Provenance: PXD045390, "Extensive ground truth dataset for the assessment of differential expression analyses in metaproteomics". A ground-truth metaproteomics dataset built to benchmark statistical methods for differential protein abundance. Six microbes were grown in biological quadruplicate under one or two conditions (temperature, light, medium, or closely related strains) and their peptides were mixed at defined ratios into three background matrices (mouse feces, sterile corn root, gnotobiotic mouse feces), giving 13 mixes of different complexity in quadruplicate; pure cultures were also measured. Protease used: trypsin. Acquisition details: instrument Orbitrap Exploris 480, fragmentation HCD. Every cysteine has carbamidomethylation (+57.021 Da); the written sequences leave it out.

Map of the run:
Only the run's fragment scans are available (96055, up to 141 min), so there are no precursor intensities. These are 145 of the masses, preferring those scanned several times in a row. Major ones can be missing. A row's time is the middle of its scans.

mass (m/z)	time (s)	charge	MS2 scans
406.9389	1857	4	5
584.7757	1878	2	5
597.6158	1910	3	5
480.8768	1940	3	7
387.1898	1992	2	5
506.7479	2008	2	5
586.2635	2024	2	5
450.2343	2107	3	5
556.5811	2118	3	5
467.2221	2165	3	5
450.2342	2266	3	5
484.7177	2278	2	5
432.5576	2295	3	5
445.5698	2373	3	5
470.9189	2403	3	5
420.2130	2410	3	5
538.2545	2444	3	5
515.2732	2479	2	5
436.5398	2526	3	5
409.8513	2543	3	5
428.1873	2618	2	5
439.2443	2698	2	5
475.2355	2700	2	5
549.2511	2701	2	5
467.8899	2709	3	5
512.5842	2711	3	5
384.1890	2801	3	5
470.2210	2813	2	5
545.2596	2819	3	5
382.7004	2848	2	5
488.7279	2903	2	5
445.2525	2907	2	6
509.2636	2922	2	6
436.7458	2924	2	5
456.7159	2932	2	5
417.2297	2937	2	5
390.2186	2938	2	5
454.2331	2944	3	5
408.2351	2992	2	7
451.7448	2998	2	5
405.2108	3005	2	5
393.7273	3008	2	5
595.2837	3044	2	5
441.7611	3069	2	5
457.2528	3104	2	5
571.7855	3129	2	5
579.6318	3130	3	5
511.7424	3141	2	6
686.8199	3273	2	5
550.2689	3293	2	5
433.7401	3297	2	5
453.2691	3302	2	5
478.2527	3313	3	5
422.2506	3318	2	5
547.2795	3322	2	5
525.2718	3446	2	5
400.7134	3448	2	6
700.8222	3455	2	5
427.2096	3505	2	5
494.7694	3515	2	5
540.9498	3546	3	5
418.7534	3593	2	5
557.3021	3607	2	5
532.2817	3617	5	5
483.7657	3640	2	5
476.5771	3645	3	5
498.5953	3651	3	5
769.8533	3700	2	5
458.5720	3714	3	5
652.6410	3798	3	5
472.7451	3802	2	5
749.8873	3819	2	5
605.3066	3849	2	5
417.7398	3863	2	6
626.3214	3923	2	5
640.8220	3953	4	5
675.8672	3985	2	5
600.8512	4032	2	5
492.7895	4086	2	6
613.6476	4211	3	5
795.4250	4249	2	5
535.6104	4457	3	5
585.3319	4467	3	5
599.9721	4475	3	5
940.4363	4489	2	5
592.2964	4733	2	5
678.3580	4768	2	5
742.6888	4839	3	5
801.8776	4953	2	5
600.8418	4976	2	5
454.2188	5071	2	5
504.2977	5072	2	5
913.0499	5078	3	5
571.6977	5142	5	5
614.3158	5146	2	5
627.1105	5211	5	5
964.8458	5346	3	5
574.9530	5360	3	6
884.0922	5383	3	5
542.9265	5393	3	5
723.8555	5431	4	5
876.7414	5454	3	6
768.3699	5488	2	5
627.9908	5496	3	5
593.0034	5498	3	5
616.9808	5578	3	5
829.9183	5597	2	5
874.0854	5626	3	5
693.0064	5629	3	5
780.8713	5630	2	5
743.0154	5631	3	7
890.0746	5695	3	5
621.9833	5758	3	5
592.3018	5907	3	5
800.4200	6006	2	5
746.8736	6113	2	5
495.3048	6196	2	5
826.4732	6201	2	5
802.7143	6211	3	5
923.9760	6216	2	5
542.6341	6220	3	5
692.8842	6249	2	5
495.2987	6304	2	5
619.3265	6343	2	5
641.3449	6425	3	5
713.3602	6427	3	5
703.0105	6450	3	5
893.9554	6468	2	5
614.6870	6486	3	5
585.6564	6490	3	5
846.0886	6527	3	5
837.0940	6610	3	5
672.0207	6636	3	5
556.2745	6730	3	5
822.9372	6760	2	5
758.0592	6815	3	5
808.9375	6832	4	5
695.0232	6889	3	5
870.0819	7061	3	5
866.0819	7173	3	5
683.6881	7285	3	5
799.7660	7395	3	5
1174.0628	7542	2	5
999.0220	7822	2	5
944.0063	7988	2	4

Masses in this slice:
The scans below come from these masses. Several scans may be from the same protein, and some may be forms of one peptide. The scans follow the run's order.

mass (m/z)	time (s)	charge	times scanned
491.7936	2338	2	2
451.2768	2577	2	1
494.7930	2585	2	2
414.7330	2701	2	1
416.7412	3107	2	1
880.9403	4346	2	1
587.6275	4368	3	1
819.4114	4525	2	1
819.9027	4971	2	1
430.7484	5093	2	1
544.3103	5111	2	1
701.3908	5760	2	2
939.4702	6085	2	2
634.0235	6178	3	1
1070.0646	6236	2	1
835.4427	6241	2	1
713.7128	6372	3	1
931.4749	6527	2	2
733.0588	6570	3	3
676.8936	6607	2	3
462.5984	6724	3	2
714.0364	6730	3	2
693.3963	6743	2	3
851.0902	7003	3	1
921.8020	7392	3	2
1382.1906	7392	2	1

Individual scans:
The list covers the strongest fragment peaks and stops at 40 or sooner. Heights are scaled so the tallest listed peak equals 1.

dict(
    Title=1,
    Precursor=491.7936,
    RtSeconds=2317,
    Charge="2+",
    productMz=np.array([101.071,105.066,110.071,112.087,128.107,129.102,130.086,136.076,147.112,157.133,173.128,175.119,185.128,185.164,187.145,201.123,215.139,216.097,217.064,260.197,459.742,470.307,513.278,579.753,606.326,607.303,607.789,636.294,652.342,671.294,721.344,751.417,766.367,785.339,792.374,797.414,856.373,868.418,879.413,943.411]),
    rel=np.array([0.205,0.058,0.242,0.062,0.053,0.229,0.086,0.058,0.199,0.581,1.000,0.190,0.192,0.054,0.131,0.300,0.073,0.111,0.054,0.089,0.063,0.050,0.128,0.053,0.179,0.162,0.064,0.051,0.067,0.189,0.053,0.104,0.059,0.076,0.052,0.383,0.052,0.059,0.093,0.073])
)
Plausible peptides: {"TLVRPPSGR": "about even"}
Ion assignments:
112.087,Imm-R-NH3
175.119,y1+
187.145,a2+
215.139,b2+
470.307,b4+
513.278,y5+
652.342,y6-NH3+
751.417,y7-NH3+

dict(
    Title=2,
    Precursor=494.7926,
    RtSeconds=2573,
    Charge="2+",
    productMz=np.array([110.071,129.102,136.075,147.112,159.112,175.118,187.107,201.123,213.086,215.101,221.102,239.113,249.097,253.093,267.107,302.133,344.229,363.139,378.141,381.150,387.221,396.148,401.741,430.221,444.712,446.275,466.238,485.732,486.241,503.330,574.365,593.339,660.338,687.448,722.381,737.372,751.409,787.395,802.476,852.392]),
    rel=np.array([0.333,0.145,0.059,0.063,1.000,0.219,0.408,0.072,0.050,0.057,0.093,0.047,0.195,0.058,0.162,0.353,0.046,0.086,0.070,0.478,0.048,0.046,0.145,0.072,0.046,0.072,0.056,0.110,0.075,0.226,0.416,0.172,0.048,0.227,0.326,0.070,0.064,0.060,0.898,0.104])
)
Plausible peptides: {"SVDLATVKR": "almost certain"}
Ion assignments:
159.112,a2+
175.118,y1+
187.107,b2+
201.123,int. TV
215.101,int. VD
302.133,b3+
344.229,y6++
401.741,y7++
503.330,y4+
574.365,y5+
687.448,y6+
802.476,y7+

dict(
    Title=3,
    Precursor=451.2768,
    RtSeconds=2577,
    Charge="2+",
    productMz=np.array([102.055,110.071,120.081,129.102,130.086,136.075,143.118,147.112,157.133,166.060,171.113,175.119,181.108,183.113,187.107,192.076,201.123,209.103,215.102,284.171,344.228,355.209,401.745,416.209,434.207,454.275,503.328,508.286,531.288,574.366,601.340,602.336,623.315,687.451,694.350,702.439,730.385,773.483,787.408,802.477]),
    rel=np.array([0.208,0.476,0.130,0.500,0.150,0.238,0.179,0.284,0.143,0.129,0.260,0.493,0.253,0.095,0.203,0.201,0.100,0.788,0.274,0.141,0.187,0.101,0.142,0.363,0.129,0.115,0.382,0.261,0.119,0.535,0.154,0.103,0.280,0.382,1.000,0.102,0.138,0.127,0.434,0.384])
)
Compared with scan 2, this peptide measures about 87.03 Da lighter. Shared peaks include that scan's y1+, y4+, y5+, y6+, y6++, y7+ and y7++. Moved by the same mass: that scan's b3+ to 215.102 (b2+ here).
Plausible peptides: {"VDLATVKR": "almost certain"}
Ion assignments:
175.119,y1+
187.107,a2+
215.102,b2+
344.228,y6++
401.745,y7++
503.328,y4+
574.366,y5+
687.451,y6+
802.477,y7+

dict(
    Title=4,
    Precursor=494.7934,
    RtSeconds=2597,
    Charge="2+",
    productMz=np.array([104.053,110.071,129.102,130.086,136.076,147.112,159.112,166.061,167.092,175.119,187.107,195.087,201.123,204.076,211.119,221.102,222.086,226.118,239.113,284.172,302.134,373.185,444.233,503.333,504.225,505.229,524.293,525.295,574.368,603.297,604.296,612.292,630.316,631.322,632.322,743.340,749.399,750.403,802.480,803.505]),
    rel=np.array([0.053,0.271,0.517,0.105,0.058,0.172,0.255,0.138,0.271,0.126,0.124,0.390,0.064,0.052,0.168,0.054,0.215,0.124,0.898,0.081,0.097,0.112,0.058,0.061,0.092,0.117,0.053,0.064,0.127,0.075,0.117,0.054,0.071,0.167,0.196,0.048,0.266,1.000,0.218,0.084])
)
Same precursor as scan 2 and at about the same time. The peaks in common include scan 2's b2+, b3+, y1+, y4+, y5+ and y7+.
Plausible peptides: {"SVDLATVKR": "highly likely"}
Ion assignments:
159.112,a2+
175.119,y1+
187.107,b2+
302.134,b3+
503.333,y4+
574.368,y5+
802.480,y7+

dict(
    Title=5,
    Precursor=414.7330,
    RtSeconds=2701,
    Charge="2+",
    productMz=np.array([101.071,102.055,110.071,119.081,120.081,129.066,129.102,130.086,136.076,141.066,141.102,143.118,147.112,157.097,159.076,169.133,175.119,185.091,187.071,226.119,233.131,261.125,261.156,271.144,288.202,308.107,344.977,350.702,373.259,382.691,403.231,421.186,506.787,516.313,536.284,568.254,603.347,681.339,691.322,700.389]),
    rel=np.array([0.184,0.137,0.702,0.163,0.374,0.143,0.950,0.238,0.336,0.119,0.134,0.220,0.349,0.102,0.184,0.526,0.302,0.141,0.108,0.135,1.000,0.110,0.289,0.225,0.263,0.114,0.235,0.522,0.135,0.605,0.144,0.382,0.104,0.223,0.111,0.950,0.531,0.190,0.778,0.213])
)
Plausible peptides: {"GAPSIVER": "highly likely"}
Ion assignments:
101.071,a2+
102.055,Imm-E
129.066,b2+
175.119,y1+
226.119,b3+
350.702,y6++
403.231,y3+
516.313,y4+
603.347,y5+

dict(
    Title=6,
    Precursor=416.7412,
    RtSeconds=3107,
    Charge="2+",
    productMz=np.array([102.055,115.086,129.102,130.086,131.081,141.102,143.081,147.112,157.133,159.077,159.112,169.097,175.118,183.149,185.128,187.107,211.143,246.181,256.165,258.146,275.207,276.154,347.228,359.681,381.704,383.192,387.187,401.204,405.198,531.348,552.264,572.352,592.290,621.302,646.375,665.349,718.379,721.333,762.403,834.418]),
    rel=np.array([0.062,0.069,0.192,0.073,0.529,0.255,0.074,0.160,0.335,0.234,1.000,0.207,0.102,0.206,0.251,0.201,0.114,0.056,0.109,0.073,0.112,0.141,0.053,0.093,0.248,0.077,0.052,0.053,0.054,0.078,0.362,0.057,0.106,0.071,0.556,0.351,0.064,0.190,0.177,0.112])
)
Compared with scan 2, the neutral mass is about 156.10 Da lighter. Shared peaks include that scan's b2+. Shifted by that mass: that scan's y4+ to 347.228 (y3+ here), y6+ to 531.348 (y5+ here), y7+ to 646.375 (y6+ here).
Plausible peptides: {"SVDLATVK": "almost certain"}
Ion assignments:
129.102,y1-H2O+
130.086,y1-NH3+
147.112,y1+
159.112,a2+
169.097,b2-H2O+
187.107,b2+
246.181,y2+
347.228,y3+
401.204,int. DLAT
531.348,y5+
646.375,y6+
Apparently also in the isolation window: APIFEEK/2 at m/z 417.22, with y2+ 276.154, y3+ 405.198, y4+ 552.264, y5+ 665.349, y6+ 762.403

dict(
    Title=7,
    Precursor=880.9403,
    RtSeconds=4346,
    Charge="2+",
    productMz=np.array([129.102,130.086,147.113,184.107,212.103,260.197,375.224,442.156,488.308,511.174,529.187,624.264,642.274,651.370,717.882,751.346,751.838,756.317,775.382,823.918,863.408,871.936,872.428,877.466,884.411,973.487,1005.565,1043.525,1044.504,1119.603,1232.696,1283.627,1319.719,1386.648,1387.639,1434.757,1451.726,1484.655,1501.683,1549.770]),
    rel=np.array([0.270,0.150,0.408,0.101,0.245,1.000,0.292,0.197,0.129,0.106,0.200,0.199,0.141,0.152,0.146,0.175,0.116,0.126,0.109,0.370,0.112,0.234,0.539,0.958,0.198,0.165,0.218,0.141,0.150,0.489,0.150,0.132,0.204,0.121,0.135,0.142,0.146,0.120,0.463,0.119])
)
Plausible peptides: {"NPDDSINKPEYLDLK": "almost certain"}
Ion assignments:
129.102,y1-H2O+
130.086,y1-NH3+
147.113,y1+
184.107,a2+
212.103,b2+
260.197,y2+
375.224,y3+
442.156,b4+
488.308,y4+
511.174,b5-H2O+
529.187,b5+
624.264,b6-H2O+
642.274,b6+
651.370,y5+
717.882,y12++
751.346,b13++
756.317,b7+
823.918,y14++
871.936,precursor-H2O++
872.428,precursor-NH3++
877.466,y7+
884.411,b8+
1005.565,y8+
1119.603,y9+
1232.696,y10+
1319.719,y11+
1386.648,b12+
1434.757,y12+
1484.655,b13-NH3+
1501.683,b13+
1549.770,y13+

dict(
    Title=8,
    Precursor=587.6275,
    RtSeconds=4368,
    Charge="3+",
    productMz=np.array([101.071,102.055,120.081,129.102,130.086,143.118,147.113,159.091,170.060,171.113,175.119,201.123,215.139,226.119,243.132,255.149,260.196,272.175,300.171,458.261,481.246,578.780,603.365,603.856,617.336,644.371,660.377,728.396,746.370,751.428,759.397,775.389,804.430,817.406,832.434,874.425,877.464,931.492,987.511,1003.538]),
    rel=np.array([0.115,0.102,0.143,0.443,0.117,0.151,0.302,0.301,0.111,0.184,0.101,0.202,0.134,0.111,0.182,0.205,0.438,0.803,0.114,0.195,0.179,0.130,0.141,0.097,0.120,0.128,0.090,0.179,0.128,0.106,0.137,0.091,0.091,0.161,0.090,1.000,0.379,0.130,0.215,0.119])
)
The same neutral mass as scan 7, in a different charge state and at about the same time. The peaks in common include scan 7's y1+, y2+ and y7+.
Plausible peptides: {"NPDDSINKPEYLDLK": "highly likely"}
Ion assignments:
102.055,Imm-E
129.102,y1-H2O+
130.086,y1-NH3+
147.113,y1+
260.196,y2+
775.389,y13++
877.464,y7+
Apparently also in the isolation window: WIDDGNNIVK/2 at m/z 587.30, with b2+ 300.171, y6+ 644.371, y7+ 759.397, y8+ 874.425, y9+ 987.511

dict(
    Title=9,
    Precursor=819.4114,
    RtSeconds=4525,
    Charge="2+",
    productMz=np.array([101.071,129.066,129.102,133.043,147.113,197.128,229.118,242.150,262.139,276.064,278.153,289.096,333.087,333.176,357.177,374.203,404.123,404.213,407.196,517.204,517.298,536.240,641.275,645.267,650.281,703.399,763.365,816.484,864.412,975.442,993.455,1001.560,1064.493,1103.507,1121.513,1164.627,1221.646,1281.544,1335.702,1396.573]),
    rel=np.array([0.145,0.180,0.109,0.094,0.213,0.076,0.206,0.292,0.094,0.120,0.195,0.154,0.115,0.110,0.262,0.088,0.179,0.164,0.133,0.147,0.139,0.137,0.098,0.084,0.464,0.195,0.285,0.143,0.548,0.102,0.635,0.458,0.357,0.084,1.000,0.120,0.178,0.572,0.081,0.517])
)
Plausible peptides: {"TSNNGYGQISVLAADK": "almost certain"}
Ion assignments:
101.071,Imm-Q
129.102,y1-H2O+
147.113,y1+
262.139,y2+
333.176,y3+
404.213,y4+
517.298,y5+
703.399,y7+
816.484,y8+
1001.560,y10+
1103.507,b11-H2O+
1121.513,b11+
1164.627,y11+
1221.646,y12+
1335.702,y13+
Apparently also in the isolation window: GALDCGAETINEEMK/2 at m/z 819.36, with b2+ 129.066, b3+ 242.150, y2+ 278.153, b4+ 357.177, y3+ 407.196, b5+ 517.204, y4+ 536.240, b7+ 645.267, y5+ 650.281, y6+ 763.365, y7+ 864.412, y8+ 993.455, y9+ 1064.493, y11+ 1281.544, y12+ 1396.573

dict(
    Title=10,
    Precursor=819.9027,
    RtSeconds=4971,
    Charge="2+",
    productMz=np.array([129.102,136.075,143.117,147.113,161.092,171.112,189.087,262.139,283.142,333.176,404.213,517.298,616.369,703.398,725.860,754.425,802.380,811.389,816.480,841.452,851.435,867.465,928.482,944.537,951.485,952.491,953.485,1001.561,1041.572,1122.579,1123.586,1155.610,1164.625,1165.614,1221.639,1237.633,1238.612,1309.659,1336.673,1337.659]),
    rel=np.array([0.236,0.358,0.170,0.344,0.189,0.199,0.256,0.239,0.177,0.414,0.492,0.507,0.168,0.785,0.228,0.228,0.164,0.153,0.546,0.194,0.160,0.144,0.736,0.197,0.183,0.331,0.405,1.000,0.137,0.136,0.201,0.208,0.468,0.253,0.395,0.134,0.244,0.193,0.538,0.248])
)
Compared with scan 9, the neutral mass is about 0.98 Da heavier. Recurring here: scan 9's y3+, y4+, y5+, y7+, y8+, y10+, y11+ and y12+. Moved by the same mass: scan 9's y13+ to 1336.673.
Plausible peptides: {"TSNN(deam)GYGQISVLAADK": "highly likely"}
Ion assignments:
129.102,y1-H2O+
136.075,Imm-Y
147.113,y1+
161.092,a2+
189.087,b2+
262.139,y2+
333.176,y3+
404.213,y4+
517.298,y5+
616.369,y6+
703.398,y7+
725.860,y14++
811.389,precursor-NH3++
816.480,y8+
944.537,y9+
1001.561,y10+
1164.625,y11+
1221.639,y12+
1336.673,y13+

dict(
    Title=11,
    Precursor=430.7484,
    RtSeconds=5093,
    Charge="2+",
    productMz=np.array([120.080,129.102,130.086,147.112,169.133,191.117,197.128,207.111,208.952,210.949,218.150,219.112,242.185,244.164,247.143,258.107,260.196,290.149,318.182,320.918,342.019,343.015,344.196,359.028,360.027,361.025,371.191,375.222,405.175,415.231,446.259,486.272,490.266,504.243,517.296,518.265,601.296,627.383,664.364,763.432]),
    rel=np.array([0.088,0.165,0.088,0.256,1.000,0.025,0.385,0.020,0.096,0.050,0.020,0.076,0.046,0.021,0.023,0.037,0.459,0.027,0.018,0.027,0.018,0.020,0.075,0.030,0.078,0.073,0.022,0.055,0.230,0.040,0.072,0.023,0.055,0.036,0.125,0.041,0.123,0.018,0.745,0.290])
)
Plausible peptides: {"PVFAADIK": "almost certain"}
Ion assignments:
120.080,Imm-F
129.102,y1-H2O+
130.086,y1-NH3+
147.112,y1+
169.133,a2+
191.117,int. FA-CO
197.128,b2+
219.112,int. FA
242.185,y2-H2O+
247.143,int. VF
258.107,int. AAD
260.196,y2+
290.149,int. FAA
318.182,int. VFA
344.196,b3+
371.191,int. AADI
375.222,y3+
405.175,int. FAAD
415.231,b4+
446.259,y4+
486.272,b5+
517.296,y5+
601.296,b6+
664.364,y6+
763.432,y7+

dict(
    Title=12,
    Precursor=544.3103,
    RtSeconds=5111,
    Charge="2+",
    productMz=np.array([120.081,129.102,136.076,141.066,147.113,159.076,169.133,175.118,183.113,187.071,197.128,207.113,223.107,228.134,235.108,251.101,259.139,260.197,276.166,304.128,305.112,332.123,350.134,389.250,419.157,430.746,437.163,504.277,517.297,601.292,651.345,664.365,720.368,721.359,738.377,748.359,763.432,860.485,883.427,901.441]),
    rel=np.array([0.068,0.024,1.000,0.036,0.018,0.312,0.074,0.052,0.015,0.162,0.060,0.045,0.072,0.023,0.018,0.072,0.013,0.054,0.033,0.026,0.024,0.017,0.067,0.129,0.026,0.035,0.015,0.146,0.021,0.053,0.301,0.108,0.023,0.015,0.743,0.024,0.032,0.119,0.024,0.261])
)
Against scan 11, the neutral mass is about 227.12 Da heavier. Recurring here: that scan's y1+, y2+, y5+, y6+ and y7+.
Plausible peptides: {"AGVPVFAADIK": "highly likely"}
Ion assignments:
120.081,Imm-F
129.102,y1-H2O+
147.113,y1+
228.134,b3+
260.197,y2+
430.746,y8++
517.297,y5+
664.365,y6+
763.432,y7+
860.485,y8+
Apparently also in the isolation window: DAYSFDLTR/2 at m/z 544.26, with y1+ 175.118, b2+ 187.071, y2+ 276.166, b3+ 350.134, y3+ 389.250, b4+ 437.163, y4+ 504.277, y5+ 651.345, y6+ 738.377, y7+ 901.441

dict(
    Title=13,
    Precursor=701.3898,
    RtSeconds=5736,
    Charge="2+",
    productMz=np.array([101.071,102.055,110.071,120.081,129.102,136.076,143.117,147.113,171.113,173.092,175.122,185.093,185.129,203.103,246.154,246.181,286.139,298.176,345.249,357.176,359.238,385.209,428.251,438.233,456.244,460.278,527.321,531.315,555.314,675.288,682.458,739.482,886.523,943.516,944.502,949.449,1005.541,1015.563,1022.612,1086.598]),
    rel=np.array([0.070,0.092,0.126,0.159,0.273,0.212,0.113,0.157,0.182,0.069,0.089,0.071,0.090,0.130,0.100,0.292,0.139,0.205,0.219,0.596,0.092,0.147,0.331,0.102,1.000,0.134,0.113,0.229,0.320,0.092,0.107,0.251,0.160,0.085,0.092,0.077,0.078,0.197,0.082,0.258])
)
Plausible peptides: {"TTIAEM(ox)GPLLLAR": "almost certain"}
Ion assignments:
102.055,Imm-E
175.122,y1+
185.093,b2-H2O+
203.103,b2+
246.154,y2+
298.176,b3-H2O+
359.238,y3+
682.458,y6+
739.482,y7+
886.523,y8+
1015.563,y9+
1086.598,y10+

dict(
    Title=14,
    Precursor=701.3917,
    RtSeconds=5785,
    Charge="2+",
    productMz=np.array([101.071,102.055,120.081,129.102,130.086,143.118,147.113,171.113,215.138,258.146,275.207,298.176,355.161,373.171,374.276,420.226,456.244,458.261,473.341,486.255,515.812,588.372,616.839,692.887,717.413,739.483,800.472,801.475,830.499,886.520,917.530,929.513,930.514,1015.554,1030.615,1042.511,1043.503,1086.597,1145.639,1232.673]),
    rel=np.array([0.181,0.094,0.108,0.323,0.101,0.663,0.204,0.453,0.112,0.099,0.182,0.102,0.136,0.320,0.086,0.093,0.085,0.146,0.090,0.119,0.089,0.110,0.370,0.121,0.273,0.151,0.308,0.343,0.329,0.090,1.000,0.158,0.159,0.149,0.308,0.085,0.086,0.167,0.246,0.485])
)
Same precursor as scan 13. Shared peaks include scan 13's y7+, y8+, y9+ and y10+.
Plausible peptides: {"TTIAEM(ox)GPLLLAR": "highly likely"}
Ion assignments:
102.055,Imm-E
298.176,b3-H2O+
692.887,precursor-NH3++
739.483,y7+
886.520,y8+
1015.554,y9+
1086.597,y10+

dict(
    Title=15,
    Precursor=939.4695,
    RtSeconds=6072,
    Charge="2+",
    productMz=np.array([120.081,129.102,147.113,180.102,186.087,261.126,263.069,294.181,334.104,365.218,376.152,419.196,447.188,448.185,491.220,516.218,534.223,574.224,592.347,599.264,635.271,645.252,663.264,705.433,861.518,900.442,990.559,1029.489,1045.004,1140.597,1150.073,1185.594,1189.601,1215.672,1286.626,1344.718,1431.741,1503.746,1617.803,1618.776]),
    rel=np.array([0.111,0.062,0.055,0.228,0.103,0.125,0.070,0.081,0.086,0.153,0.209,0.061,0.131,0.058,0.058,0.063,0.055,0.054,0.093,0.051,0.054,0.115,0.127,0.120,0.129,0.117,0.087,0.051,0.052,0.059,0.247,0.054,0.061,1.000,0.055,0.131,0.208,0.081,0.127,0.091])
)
Plausible peptides: {"LM(ox)DASEPQEGVINIAFK": "almost certain"}
Ion assignments:
120.081,Imm-F
129.102,y1-H2O+
147.113,y1+
261.126,b2+
263.069,int. M(ox)D
294.181,y2+
334.104,int. M(ox)DA
365.218,y3+
376.152,b3+
419.196,a4+
447.188,b4+
516.218,b5-H2O+
534.223,b5+
592.347,y5+
599.264,b6-CH4SO+
635.271,a6+
645.252,b6-H2O+
663.264,b6+
705.433,y6+
861.518,y8+
990.559,y9+
1215.672,y11+
1344.718,y12+
1431.741,y13+
1617.803,y15+

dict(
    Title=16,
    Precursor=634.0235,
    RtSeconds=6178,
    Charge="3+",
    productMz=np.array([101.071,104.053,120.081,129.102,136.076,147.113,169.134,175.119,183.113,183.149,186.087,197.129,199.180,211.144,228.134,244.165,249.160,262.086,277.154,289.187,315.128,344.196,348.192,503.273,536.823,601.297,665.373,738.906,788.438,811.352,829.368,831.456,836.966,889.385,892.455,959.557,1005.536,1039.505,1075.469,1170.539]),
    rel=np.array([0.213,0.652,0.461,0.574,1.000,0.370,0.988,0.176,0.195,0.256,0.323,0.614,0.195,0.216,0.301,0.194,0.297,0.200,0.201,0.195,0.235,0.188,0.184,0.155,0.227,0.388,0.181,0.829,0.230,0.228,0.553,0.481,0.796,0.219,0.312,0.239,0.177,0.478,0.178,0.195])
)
Against scan 12, this peptide measures about 812.44 Da heavier. Shared peaks include scan 12's b3+ and y1+. Moved by the same mass, divided by the ion's charge: scan 12's y8++ to 836.966 (y17++ here).
Plausible peptides: {"AGVPVFAADIKGDLSGIAAK": "highly likely"}
Ion assignments:
101.071,a2+
120.081,Imm-F
129.102,y1-H2O+
147.113,y1+
228.134,b3+
289.187,y3+
344.196,int. PVF
536.823,y11++
601.297,int. PVFAAD
665.373,y14++
738.906,y15++
788.438,y16++
831.456,y9+
836.966,y17++
959.557,y10+

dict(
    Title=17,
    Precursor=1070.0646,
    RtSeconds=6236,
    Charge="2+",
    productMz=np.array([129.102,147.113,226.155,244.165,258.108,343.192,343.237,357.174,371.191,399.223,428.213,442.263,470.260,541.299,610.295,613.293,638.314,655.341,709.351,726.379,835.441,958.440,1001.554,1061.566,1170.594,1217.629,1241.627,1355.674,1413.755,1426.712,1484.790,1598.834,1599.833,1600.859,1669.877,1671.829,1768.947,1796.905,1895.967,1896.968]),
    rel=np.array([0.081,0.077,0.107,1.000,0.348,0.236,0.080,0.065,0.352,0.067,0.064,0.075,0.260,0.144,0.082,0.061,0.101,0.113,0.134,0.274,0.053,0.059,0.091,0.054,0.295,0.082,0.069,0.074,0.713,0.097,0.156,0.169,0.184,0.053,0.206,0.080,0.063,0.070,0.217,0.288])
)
Plausible peptides: {"AADIVANAPVTDHNFFLVPK": "almost certain"}
Ion assignments:
129.102,y1-H2O+
147.113,y1+
226.155,y2-H2O+
244.165,y2+
258.108,b3+
343.237,y3+
371.191,b4+
399.223,int. ADIV
442.263,a5+
470.260,b5+
541.299,b6+
638.314,b13++
655.341,b7+
709.351,b8-NH3+
726.379,b8+
835.441,y15++
1001.554,y8+
1061.566,precursor-NH3++
1217.629,y10+
1413.755,y12+
1484.790,y13+
1598.834,y14+
1599.833,y14+ isotope
1669.877,y15+
1768.947,y16+
1796.905,b17+
1895.967,b18+
1896.968,b18+ isotope

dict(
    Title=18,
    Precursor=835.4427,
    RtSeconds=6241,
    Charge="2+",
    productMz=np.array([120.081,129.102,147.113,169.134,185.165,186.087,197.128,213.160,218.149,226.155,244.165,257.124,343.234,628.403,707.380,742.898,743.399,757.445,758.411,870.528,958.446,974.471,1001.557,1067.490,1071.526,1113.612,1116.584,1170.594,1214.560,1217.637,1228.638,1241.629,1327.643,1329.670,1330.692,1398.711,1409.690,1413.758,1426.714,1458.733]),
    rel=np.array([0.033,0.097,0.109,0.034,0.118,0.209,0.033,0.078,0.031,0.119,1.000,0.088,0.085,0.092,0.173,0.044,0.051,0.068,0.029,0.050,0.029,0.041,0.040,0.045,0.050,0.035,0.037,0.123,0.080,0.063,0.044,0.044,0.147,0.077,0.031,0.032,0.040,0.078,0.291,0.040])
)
Relative to scan 17, this peptide measures about 469.24 Da lighter. The peaks in common include that scan's y1+, y2+, y3+, y8+, y10+ and y12+. Moved by the same mass: that scan's b17+ to 1327.643 (b12+ here), b18+ to 1426.714 (b13+ here).
Plausible peptides: {"ANAPVTDHNFFLVPK": "almost certain"}
Ion assignments:
120.081,Imm-F
129.102,y1-H2O+
147.113,y1+
169.134,int. PV-CO
185.165,int. LV-CO
186.087,b2+
197.128,int. PV
213.160,int. LV
226.155,y2-H2O+
244.165,y2+
257.124,b3+
343.234,y3+
707.380,y12++
742.898,y13++
743.399,y13++ isotope
1001.557,y8+
1067.490,b10+
1116.584,y9+
1214.560,b11+
1217.637,y10+
1327.643,b12+
1398.711,a13+
1409.690,b13-NH3+
1413.758,y12+
1426.714,b13+

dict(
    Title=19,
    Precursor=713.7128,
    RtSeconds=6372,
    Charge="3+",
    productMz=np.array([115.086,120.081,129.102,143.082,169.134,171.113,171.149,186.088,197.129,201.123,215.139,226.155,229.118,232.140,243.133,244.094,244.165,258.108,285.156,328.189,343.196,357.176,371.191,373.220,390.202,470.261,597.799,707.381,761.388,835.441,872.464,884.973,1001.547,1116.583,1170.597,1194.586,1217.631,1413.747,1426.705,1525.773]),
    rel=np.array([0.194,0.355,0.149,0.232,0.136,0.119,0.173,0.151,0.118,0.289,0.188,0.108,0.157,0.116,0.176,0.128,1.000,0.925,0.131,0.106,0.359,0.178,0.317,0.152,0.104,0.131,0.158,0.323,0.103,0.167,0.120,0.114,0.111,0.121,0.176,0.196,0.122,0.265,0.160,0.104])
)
The same neutral mass as scan 17, at another charge, but 2 min later. Shared peaks include scan 17's b3+, b4+, b5+, y2+, y8+, y10+, y12+ and y15++.
Plausible peptides: {"AADIVANAPVTDHNFFLVPK": "highly likely"}
Ion assignments:
115.086,a2+
120.081,Imm-F
129.102,y1-H2O+
143.082,b2+
169.134,int. PV-CO
171.113,int. VA
186.088,int. AN
197.129,int. PV
201.123,int. VT
226.155,y2-H2O+
229.118,int. DI
244.165,y2+
258.108,b3+
285.156,int. VAN
328.189,int. DIV
343.196,a4+
371.191,b4+
470.261,b5+
707.381,y12++
835.441,y15++
884.973,y16++
1001.547,y8+
1116.583,y9+
1217.631,y10+
1413.747,y12+

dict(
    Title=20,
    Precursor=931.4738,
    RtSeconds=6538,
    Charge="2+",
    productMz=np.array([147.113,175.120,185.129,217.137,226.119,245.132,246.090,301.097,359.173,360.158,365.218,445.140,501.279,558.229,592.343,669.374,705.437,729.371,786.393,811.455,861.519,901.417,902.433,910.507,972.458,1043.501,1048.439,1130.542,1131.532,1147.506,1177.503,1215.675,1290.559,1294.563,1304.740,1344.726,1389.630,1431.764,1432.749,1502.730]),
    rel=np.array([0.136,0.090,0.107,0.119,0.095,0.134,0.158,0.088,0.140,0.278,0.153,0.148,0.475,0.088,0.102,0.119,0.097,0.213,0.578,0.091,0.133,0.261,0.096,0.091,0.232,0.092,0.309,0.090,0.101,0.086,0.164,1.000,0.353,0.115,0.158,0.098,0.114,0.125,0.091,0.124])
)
Compared with scan 15, the neutral mass is about 15.99 Da lighter. Shared peaks include that scan's y1+, y3+, y5+, y6+, y8+, y11+, y12+ and y13+. Moved by the same mass: that scan's b2+ to 245.132, b3+ to 360.158.
Plausible peptides: {"LMDASEPQEGVINIAFK": "almost certain"}
Ion assignments:
147.113,y1+
217.137,a2+
245.132,b2+
360.158,b3+
365.218,y3+
592.343,y5+
705.437,y6+
861.519,y8+
1215.675,y11+
1344.726,y12+
1431.764,y13+
Apparently also in the isolation window: NMITGAAQM(ox)DGAILVCSAADGPMPQTR/3 at m/z 931.43, with y1+ 175.120, b2+ 246.090, b3+ 359.173, y4+ 501.279, y6+ 729.371, y7+ 786.393, y8+ 901.417, y9+ 972.458, y10+ 1043.501, b12+ 1177.503, y12+ 1290.559, y13+ 1389.630, b15+ 1502.730

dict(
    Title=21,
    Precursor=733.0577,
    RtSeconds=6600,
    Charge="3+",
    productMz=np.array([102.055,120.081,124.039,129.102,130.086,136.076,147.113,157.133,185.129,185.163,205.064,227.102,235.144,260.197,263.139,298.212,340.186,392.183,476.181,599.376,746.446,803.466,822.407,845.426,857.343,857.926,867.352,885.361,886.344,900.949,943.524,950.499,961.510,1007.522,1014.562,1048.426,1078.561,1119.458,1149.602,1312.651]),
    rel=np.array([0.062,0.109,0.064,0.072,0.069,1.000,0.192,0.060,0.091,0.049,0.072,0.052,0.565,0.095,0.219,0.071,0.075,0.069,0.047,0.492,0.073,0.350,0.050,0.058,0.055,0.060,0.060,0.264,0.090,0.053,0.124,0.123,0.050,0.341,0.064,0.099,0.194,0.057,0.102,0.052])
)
Plausible peptides: {"ALLVLEQQGAEHFFGEPALK": "highly likely"}
Ion assignments:
102.055,Imm-E
120.081,Imm-F
129.102,y1-H2O+
130.086,y1-NH3+
147.113,y1+
157.133,a2+
185.129,b2+
260.197,y2+
298.212,b3+
900.949,y16++
Apparently also in the isolation window: YVEGGSYEYAAGM(ox)GFPELIK/3 at m/z 733.01, with b2+ 263.139, b3+ 392.183, y5+ 599.376, y6+ 746.446, y7+ 803.466, b8+ 885.361, y8+ 950.499, y9+ 1007.522, b9+ 1048.426, y10+ 1078.561, b10+ 1119.458, y11+ 1149.602

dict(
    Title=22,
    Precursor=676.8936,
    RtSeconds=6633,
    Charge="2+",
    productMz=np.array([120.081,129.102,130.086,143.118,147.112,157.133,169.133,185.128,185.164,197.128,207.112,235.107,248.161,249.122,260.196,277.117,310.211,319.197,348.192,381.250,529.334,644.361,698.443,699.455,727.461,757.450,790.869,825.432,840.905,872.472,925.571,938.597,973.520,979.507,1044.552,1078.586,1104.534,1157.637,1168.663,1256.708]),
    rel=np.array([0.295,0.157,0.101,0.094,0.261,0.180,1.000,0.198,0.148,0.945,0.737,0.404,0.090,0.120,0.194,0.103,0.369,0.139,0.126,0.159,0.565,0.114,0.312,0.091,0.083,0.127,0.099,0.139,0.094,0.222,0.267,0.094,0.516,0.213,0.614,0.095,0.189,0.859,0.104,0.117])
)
Plausible peptides: {"IADQGGLPLLDLK": "highly likely"}
Ion assignments:
129.102,y1-H2O+
130.086,y1-NH3+
147.112,y1+
157.133,a2+
185.128,b2+
260.196,y2+
698.443,y6+
925.571,y9+
1168.663,y11+

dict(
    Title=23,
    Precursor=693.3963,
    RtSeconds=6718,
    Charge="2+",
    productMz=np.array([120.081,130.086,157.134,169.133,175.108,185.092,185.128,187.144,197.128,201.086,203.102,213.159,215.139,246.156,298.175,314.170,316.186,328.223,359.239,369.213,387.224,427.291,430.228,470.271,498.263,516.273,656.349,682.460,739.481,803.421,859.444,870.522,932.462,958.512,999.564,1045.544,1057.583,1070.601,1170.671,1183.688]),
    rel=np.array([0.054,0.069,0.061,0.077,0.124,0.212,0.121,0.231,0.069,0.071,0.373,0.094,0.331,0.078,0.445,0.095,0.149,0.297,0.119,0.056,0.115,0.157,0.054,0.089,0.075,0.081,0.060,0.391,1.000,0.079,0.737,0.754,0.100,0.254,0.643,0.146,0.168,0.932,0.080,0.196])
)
Compared with scan 13, the neutral mass is about 15.99 Da lighter. Shared peaks include that scan's b2+, y2+, y3+, y6+ and y7+. Shifted by that mass: that scan's y8+ to 870.522, y9+ to 999.564, y10+ to 1070.601.
Plausible peptides: {"TTIAEMGPLLLAR": "almost certain"}
Ion assignments:
157.134,int. IA-CO
175.108,a2+
185.092,b2-H2O+
185.128,int. IA
201.086,int. AE
203.102,b2+
246.156,y2+
298.175,b3-H2O+
314.170,int. IAE
316.186,b3+
359.239,y3+
369.213,b4-H2O+
387.224,b4+
682.460,y6+
739.481,y7+
870.522,y8+
999.564,y9+
1070.601,y10+
1183.688,y11+
Apparently also in the isolation window: TLLVVPCLISNR/2 at m/z 692.90, with b2+ 215.139, b3+ 328.223, b4+ 427.291, y7+ 859.444, y8+ 958.512, y9+ 1057.583, y10+ 1170.671

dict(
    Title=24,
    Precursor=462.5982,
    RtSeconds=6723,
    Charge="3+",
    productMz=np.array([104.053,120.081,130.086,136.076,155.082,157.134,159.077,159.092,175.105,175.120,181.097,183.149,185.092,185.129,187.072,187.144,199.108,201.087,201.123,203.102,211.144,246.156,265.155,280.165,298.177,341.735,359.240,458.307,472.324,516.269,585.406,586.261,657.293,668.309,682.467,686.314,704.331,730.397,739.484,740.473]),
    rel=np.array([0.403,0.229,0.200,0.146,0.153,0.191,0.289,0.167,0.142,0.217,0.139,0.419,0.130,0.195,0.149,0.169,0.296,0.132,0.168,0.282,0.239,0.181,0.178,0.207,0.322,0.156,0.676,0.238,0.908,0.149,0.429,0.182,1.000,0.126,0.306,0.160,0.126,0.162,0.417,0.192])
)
The same neutral mass as scan 23, at another charge and at about the same time. The peaks in common include scan 23's b2+, y2+, y3+, y6+ and y7+.
Plausible peptides: {"TTIAEMGPLLLAR": "almost certain"}
Ion assignments:
104.053,Imm-M
155.082,int. GP
157.134,int. IA-CO
175.105,a2+
175.120,y1+
183.149,int. PL-CO
185.092,b2-H2O+
185.129,int. IA
201.087,int. AE
203.102,b2+
211.144,int. PL
246.156,y2+
298.177,b3-H2O+
341.735,y6++
359.240,y3+
472.324,y4+
516.269,b5+
585.406,y5+
682.467,y6+
686.314,b7-H2O+
704.331,b7+
739.484,y7+

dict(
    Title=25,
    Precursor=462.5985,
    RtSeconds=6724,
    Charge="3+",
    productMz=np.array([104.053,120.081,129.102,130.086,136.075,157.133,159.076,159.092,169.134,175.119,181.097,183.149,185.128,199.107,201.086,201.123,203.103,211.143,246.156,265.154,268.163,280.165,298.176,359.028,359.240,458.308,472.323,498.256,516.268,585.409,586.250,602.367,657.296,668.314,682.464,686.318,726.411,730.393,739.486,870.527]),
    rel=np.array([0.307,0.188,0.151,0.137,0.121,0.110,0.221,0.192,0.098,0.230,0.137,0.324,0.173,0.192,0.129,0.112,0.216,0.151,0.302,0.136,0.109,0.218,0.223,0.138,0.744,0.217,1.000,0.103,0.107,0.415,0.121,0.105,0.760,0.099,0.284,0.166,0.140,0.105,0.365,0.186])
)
The same precursor as scan 24 and at about the same time. Shared peaks include that scan's b5+, y1+, y2+, y3+, y4+, y5+, y6+ and y7+.
Plausible peptides: {"TTIAEMGPLLLAR": "almost certain"}
Ion assignments:
104.053,Imm-M
157.133,int. IA-CO
175.119,y1+
183.149,int. PL-CO
185.128,int. IA
201.086,int. AE
203.103,b2+
211.143,int. PL
246.156,y2+
298.176,b3-H2O+
359.240,y3+
472.323,y4+
498.256,b5-H2O+
516.268,b5+
585.409,y5+
682.464,y6+
686.318,b7-H2O+
739.486,y7+
870.527,y8+

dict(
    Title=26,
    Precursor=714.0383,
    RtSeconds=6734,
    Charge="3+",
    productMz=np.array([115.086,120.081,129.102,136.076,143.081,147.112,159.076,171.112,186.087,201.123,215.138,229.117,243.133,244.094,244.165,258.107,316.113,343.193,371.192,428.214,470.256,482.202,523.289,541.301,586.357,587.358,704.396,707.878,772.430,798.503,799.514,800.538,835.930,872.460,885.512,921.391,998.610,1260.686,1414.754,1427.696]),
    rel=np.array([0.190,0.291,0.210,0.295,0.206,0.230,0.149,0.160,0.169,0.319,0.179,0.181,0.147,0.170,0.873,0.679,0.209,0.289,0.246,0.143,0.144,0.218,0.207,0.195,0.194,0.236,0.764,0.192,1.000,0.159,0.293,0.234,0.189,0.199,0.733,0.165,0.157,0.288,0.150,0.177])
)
Against scan 19, the neutral mass is about 0.98 Da heavier. Shared peaks include that scan's b2+, b3+, b4+, b5+ and y2+. Shifted by that mass, divided by the ion's charge: that scan's y12+ to 1414.754, y12++ to 707.878, y15++ to 835.930.
Plausible peptides: {"AADIVANAPVTDHN(deam)FFLVPK": "more likely than not"}
Ion assignments:
115.086,a2+
120.081,Imm-F
129.102,y1-H2O+
143.081,b2+
147.112,y1+
244.165,y2+
258.107,b3+
371.192,b4+
470.256,b5+
523.289,b6-H2O+
541.301,b6+
586.357,y5-NH3+
707.878,y12++
835.930,y15++
1414.754,y12+

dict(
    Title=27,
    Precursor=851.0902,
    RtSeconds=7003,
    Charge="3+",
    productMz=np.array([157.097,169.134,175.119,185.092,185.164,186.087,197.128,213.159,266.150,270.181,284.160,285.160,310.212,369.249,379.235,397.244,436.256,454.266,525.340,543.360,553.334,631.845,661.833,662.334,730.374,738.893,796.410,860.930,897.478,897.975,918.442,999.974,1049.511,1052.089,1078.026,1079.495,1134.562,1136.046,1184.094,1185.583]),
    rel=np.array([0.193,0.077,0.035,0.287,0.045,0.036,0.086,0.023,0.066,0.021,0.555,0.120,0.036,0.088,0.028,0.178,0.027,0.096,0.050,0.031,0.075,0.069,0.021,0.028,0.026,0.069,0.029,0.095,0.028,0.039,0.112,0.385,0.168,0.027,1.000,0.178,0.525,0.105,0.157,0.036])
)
Plausible peptides: {"SPVLGVYDEDVDRESAFELLAAR": "almost certain"}
Ion assignments:
157.097,a2+
169.134,int. PV-CO
175.119,y1+
185.092,b2+
185.164,int. VL-CO
197.128,int. PV
213.159,int. VL
266.150,b3-H2O+
270.181,int. VLG
284.160,b3+
310.212,int. PVL
369.249,a4+
379.235,b4-H2O+
397.244,b4+
436.256,b5-H2O+
454.266,b5+
525.340,a6+
543.360,y5+
553.334,b6+
631.845,y11++
730.374,y13-NH3++
738.893,y13++
796.410,y14++
860.930,y15++
918.442,y16++
999.974,y17++
1049.511,y18++
1078.026,y19++
1134.562,y20++
1184.094,y21++

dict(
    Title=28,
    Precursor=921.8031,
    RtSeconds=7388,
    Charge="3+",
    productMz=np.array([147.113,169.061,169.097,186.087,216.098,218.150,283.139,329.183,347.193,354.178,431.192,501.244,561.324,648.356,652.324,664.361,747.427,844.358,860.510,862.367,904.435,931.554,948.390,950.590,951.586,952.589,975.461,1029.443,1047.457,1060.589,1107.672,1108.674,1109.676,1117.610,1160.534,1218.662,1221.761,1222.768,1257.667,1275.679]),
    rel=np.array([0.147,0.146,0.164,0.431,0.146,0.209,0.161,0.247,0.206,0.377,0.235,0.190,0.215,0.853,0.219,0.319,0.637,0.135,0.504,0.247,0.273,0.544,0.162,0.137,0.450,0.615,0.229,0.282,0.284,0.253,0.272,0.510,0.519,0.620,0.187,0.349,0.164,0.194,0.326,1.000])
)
Plausible peptides: {"ANPAFDCATVITNLGTGEALVSTLEAK": "almost certain"}
Ion assignments:
147.113,y1+
169.061,b2-NH3+
169.097,int. PA
186.087,b2+
216.098,int. TN
218.150,y2+
283.139,b3+
329.183,y3-H2O+
347.193,y3+
354.178,b4+
431.192,int. PAFD
501.244,b5+
561.324,y5+
648.356,y6+
747.427,y7+
860.510,y8+
931.554,y9+
948.390,b9+
1029.443,b10-H2O+
1047.457,b10+
1060.589,y10+
1117.610,y11+
1160.534,b11+
1218.662,y12+
1257.667,y13-H2O+
1275.679,y13+

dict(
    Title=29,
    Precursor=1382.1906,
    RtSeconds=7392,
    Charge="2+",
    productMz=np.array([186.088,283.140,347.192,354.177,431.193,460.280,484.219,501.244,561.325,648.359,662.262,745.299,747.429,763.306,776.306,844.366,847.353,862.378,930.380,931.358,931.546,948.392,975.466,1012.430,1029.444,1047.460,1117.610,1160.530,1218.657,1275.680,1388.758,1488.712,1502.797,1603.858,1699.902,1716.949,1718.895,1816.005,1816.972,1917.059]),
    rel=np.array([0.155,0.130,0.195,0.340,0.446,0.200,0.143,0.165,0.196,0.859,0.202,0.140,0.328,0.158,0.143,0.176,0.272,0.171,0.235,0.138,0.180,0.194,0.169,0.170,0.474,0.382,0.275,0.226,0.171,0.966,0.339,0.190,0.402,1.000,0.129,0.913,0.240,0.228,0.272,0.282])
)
The same neutral mass as scan 28, at another charge and at about the same time. The peaks in common include that scan's y3+, y5+, y6+, y7+, y9+, y11+, y12+ and y13+.
Plausible peptides: {"ANPAFDCATVITNLGTGEALVSTLEAK": "almost certain"}
Ion assignments:
186.088,b2+
283.140,b3+
347.192,y3+
354.177,b4+
431.193,int. PAFD
460.280,y4+
484.219,b5-NH3+
501.244,b5+
561.325,y5+
648.359,y6+
662.262,int. PAFDCA
747.429,y7+
776.306,b7+
847.353,b8+
930.380,b9-H2O+
931.358,b9-NH3+
931.546,y9+
948.392,b9+
1029.444,b10-H2O+
1047.460,b10+
1117.610,y11+
1160.530,b11+
1218.657,y12+
1275.680,y13+
1388.758,y14+
1488.712,b14+
1502.797,y15+
1603.858,y16+
1699.902,y17-NH3+
1716.949,y17+
1816.005,y18+
1917.059,y19+

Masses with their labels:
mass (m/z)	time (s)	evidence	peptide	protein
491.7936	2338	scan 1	TLVRPPSGR (uncertain)	Helicase HerA-like C-terminal domain-containing protein (Q1MJQ2), if the peptide is right
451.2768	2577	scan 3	VDLATVKR	gatC
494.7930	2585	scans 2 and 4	SVDLATVKR	gatC
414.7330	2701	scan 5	GAPSIVER	Helicase HerA-like C-terminal domain-containing protein (Q1MJQ2)
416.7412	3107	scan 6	SVDLATVK	gatC
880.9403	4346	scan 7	NPDDSINKPEYLDLK	Helicase HerA-like C-terminal domain-containing protein (Q1MJQ2)
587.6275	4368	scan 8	NPDDSINKPEYLDLK	Helicase HerA-like C-terminal domain-containing protein (Q1MJQ2)
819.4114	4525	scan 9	TSNNGYGQISVLAADK	Helicase HerA-like C-terminal domain-containing protein (Q1MJQ2)
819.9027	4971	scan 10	TSNN(deam)GYGQISVLAADK	Helicase HerA-like C-terminal domain-containing protein (Q1MJQ2)
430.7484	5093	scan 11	PVFAADIK	Helicase HerA-like C-terminal domain-containing protein (Q1MJQ2)
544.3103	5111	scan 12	AGVPVFAADIK	Helicase HerA-like C-terminal domain-containing protein (Q1MJQ2)
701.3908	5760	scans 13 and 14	TTIAEM(ox)GPLLLAR	Helicase HerA-like C-terminal domain-containing protein (Q1MJQ2)
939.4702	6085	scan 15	LM(ox)DASEPQEGVINIAFK	Helicase HerA-like C-terminal domain-containing protein (Q1MJQ2)
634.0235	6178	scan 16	AGVPVFAADIKGDLSGIAAK	Helicase HerA-like C-terminal domain-containing protein (Q1MJQ2)
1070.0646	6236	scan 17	AADIVANAPVTDHNFFLVPK	gatC
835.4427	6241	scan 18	ANAPVTDHNFFLVPK	gatC
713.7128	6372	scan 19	AADIVANAPVTDHNFFLVPK	gatC
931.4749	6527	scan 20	LMDASEPQEGVINIAFK	Helicase HerA-like C-terminal domain-containing protein (Q1MJQ2)
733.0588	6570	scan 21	ALLVLEQQGAEHFFGEPALK	Helicase HerA-like C-terminal domain-containing protein (Q1MJQ2)
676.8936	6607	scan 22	IADQGGLPLLDLK	Helicase HerA-like C-terminal domain-containing protein (Q1MJQ2)
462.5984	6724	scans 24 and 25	TTIAEMGPLLLAR	Helicase HerA-like C-terminal domain-containing protein (Q1MJQ2)
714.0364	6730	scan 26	AADIVANAPVTDHN(deam)FFLVPK (uncertain)	gatC, if the peptide is right
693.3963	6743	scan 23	TTIAEMGPLLLAR	Helicase HerA-like C-terminal domain-containing protein (Q1MJQ2)
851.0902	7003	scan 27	SPVLGVYDEDVDRESAFELLAAR	Helicase HerA-like C-terminal domain-containing protein (Q1MJQ2)
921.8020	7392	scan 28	ANPAFDCATVITNLGTGEALVSTLEAK	Helicase HerA-like C-terminal domain-containing protein (Q1MJQ2)
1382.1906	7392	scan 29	ANPAFDCATVITNLGTGEALVSTLEAK	Helicase HerA-like C-terminal domain-containing protein (Q1MJQ2)

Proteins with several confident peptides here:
- Scans 2, 3, 4, 6, 17, 18 and 19: 5 peptides of Aspartyl/glutamyl-tRNA(Asn/Gln) amidotransferase subunit C (gatC, Q1MHJ6, Rhizobium johnstonii). These scans cover residues 2-10 and 73-92 of its 95 residues. Scan 26 may belong here too.
- Scans 5, 7, 8, 9, 10, 11, 12, 13, 14, 15, 16, 20, 21, 22, 23, 24, 25, 27, 28 and 29: 12 peptides of Helicase HerA-like C-terminal domain-containing protein (RL1311, Q1MJQ2, Rhizobium johnstonii). These scans cover residues 14-28, 58-77, 118-160, 194-213, 220-235, 351-385 and 410-432 of its 521 residues. Scan 1 may belong here too.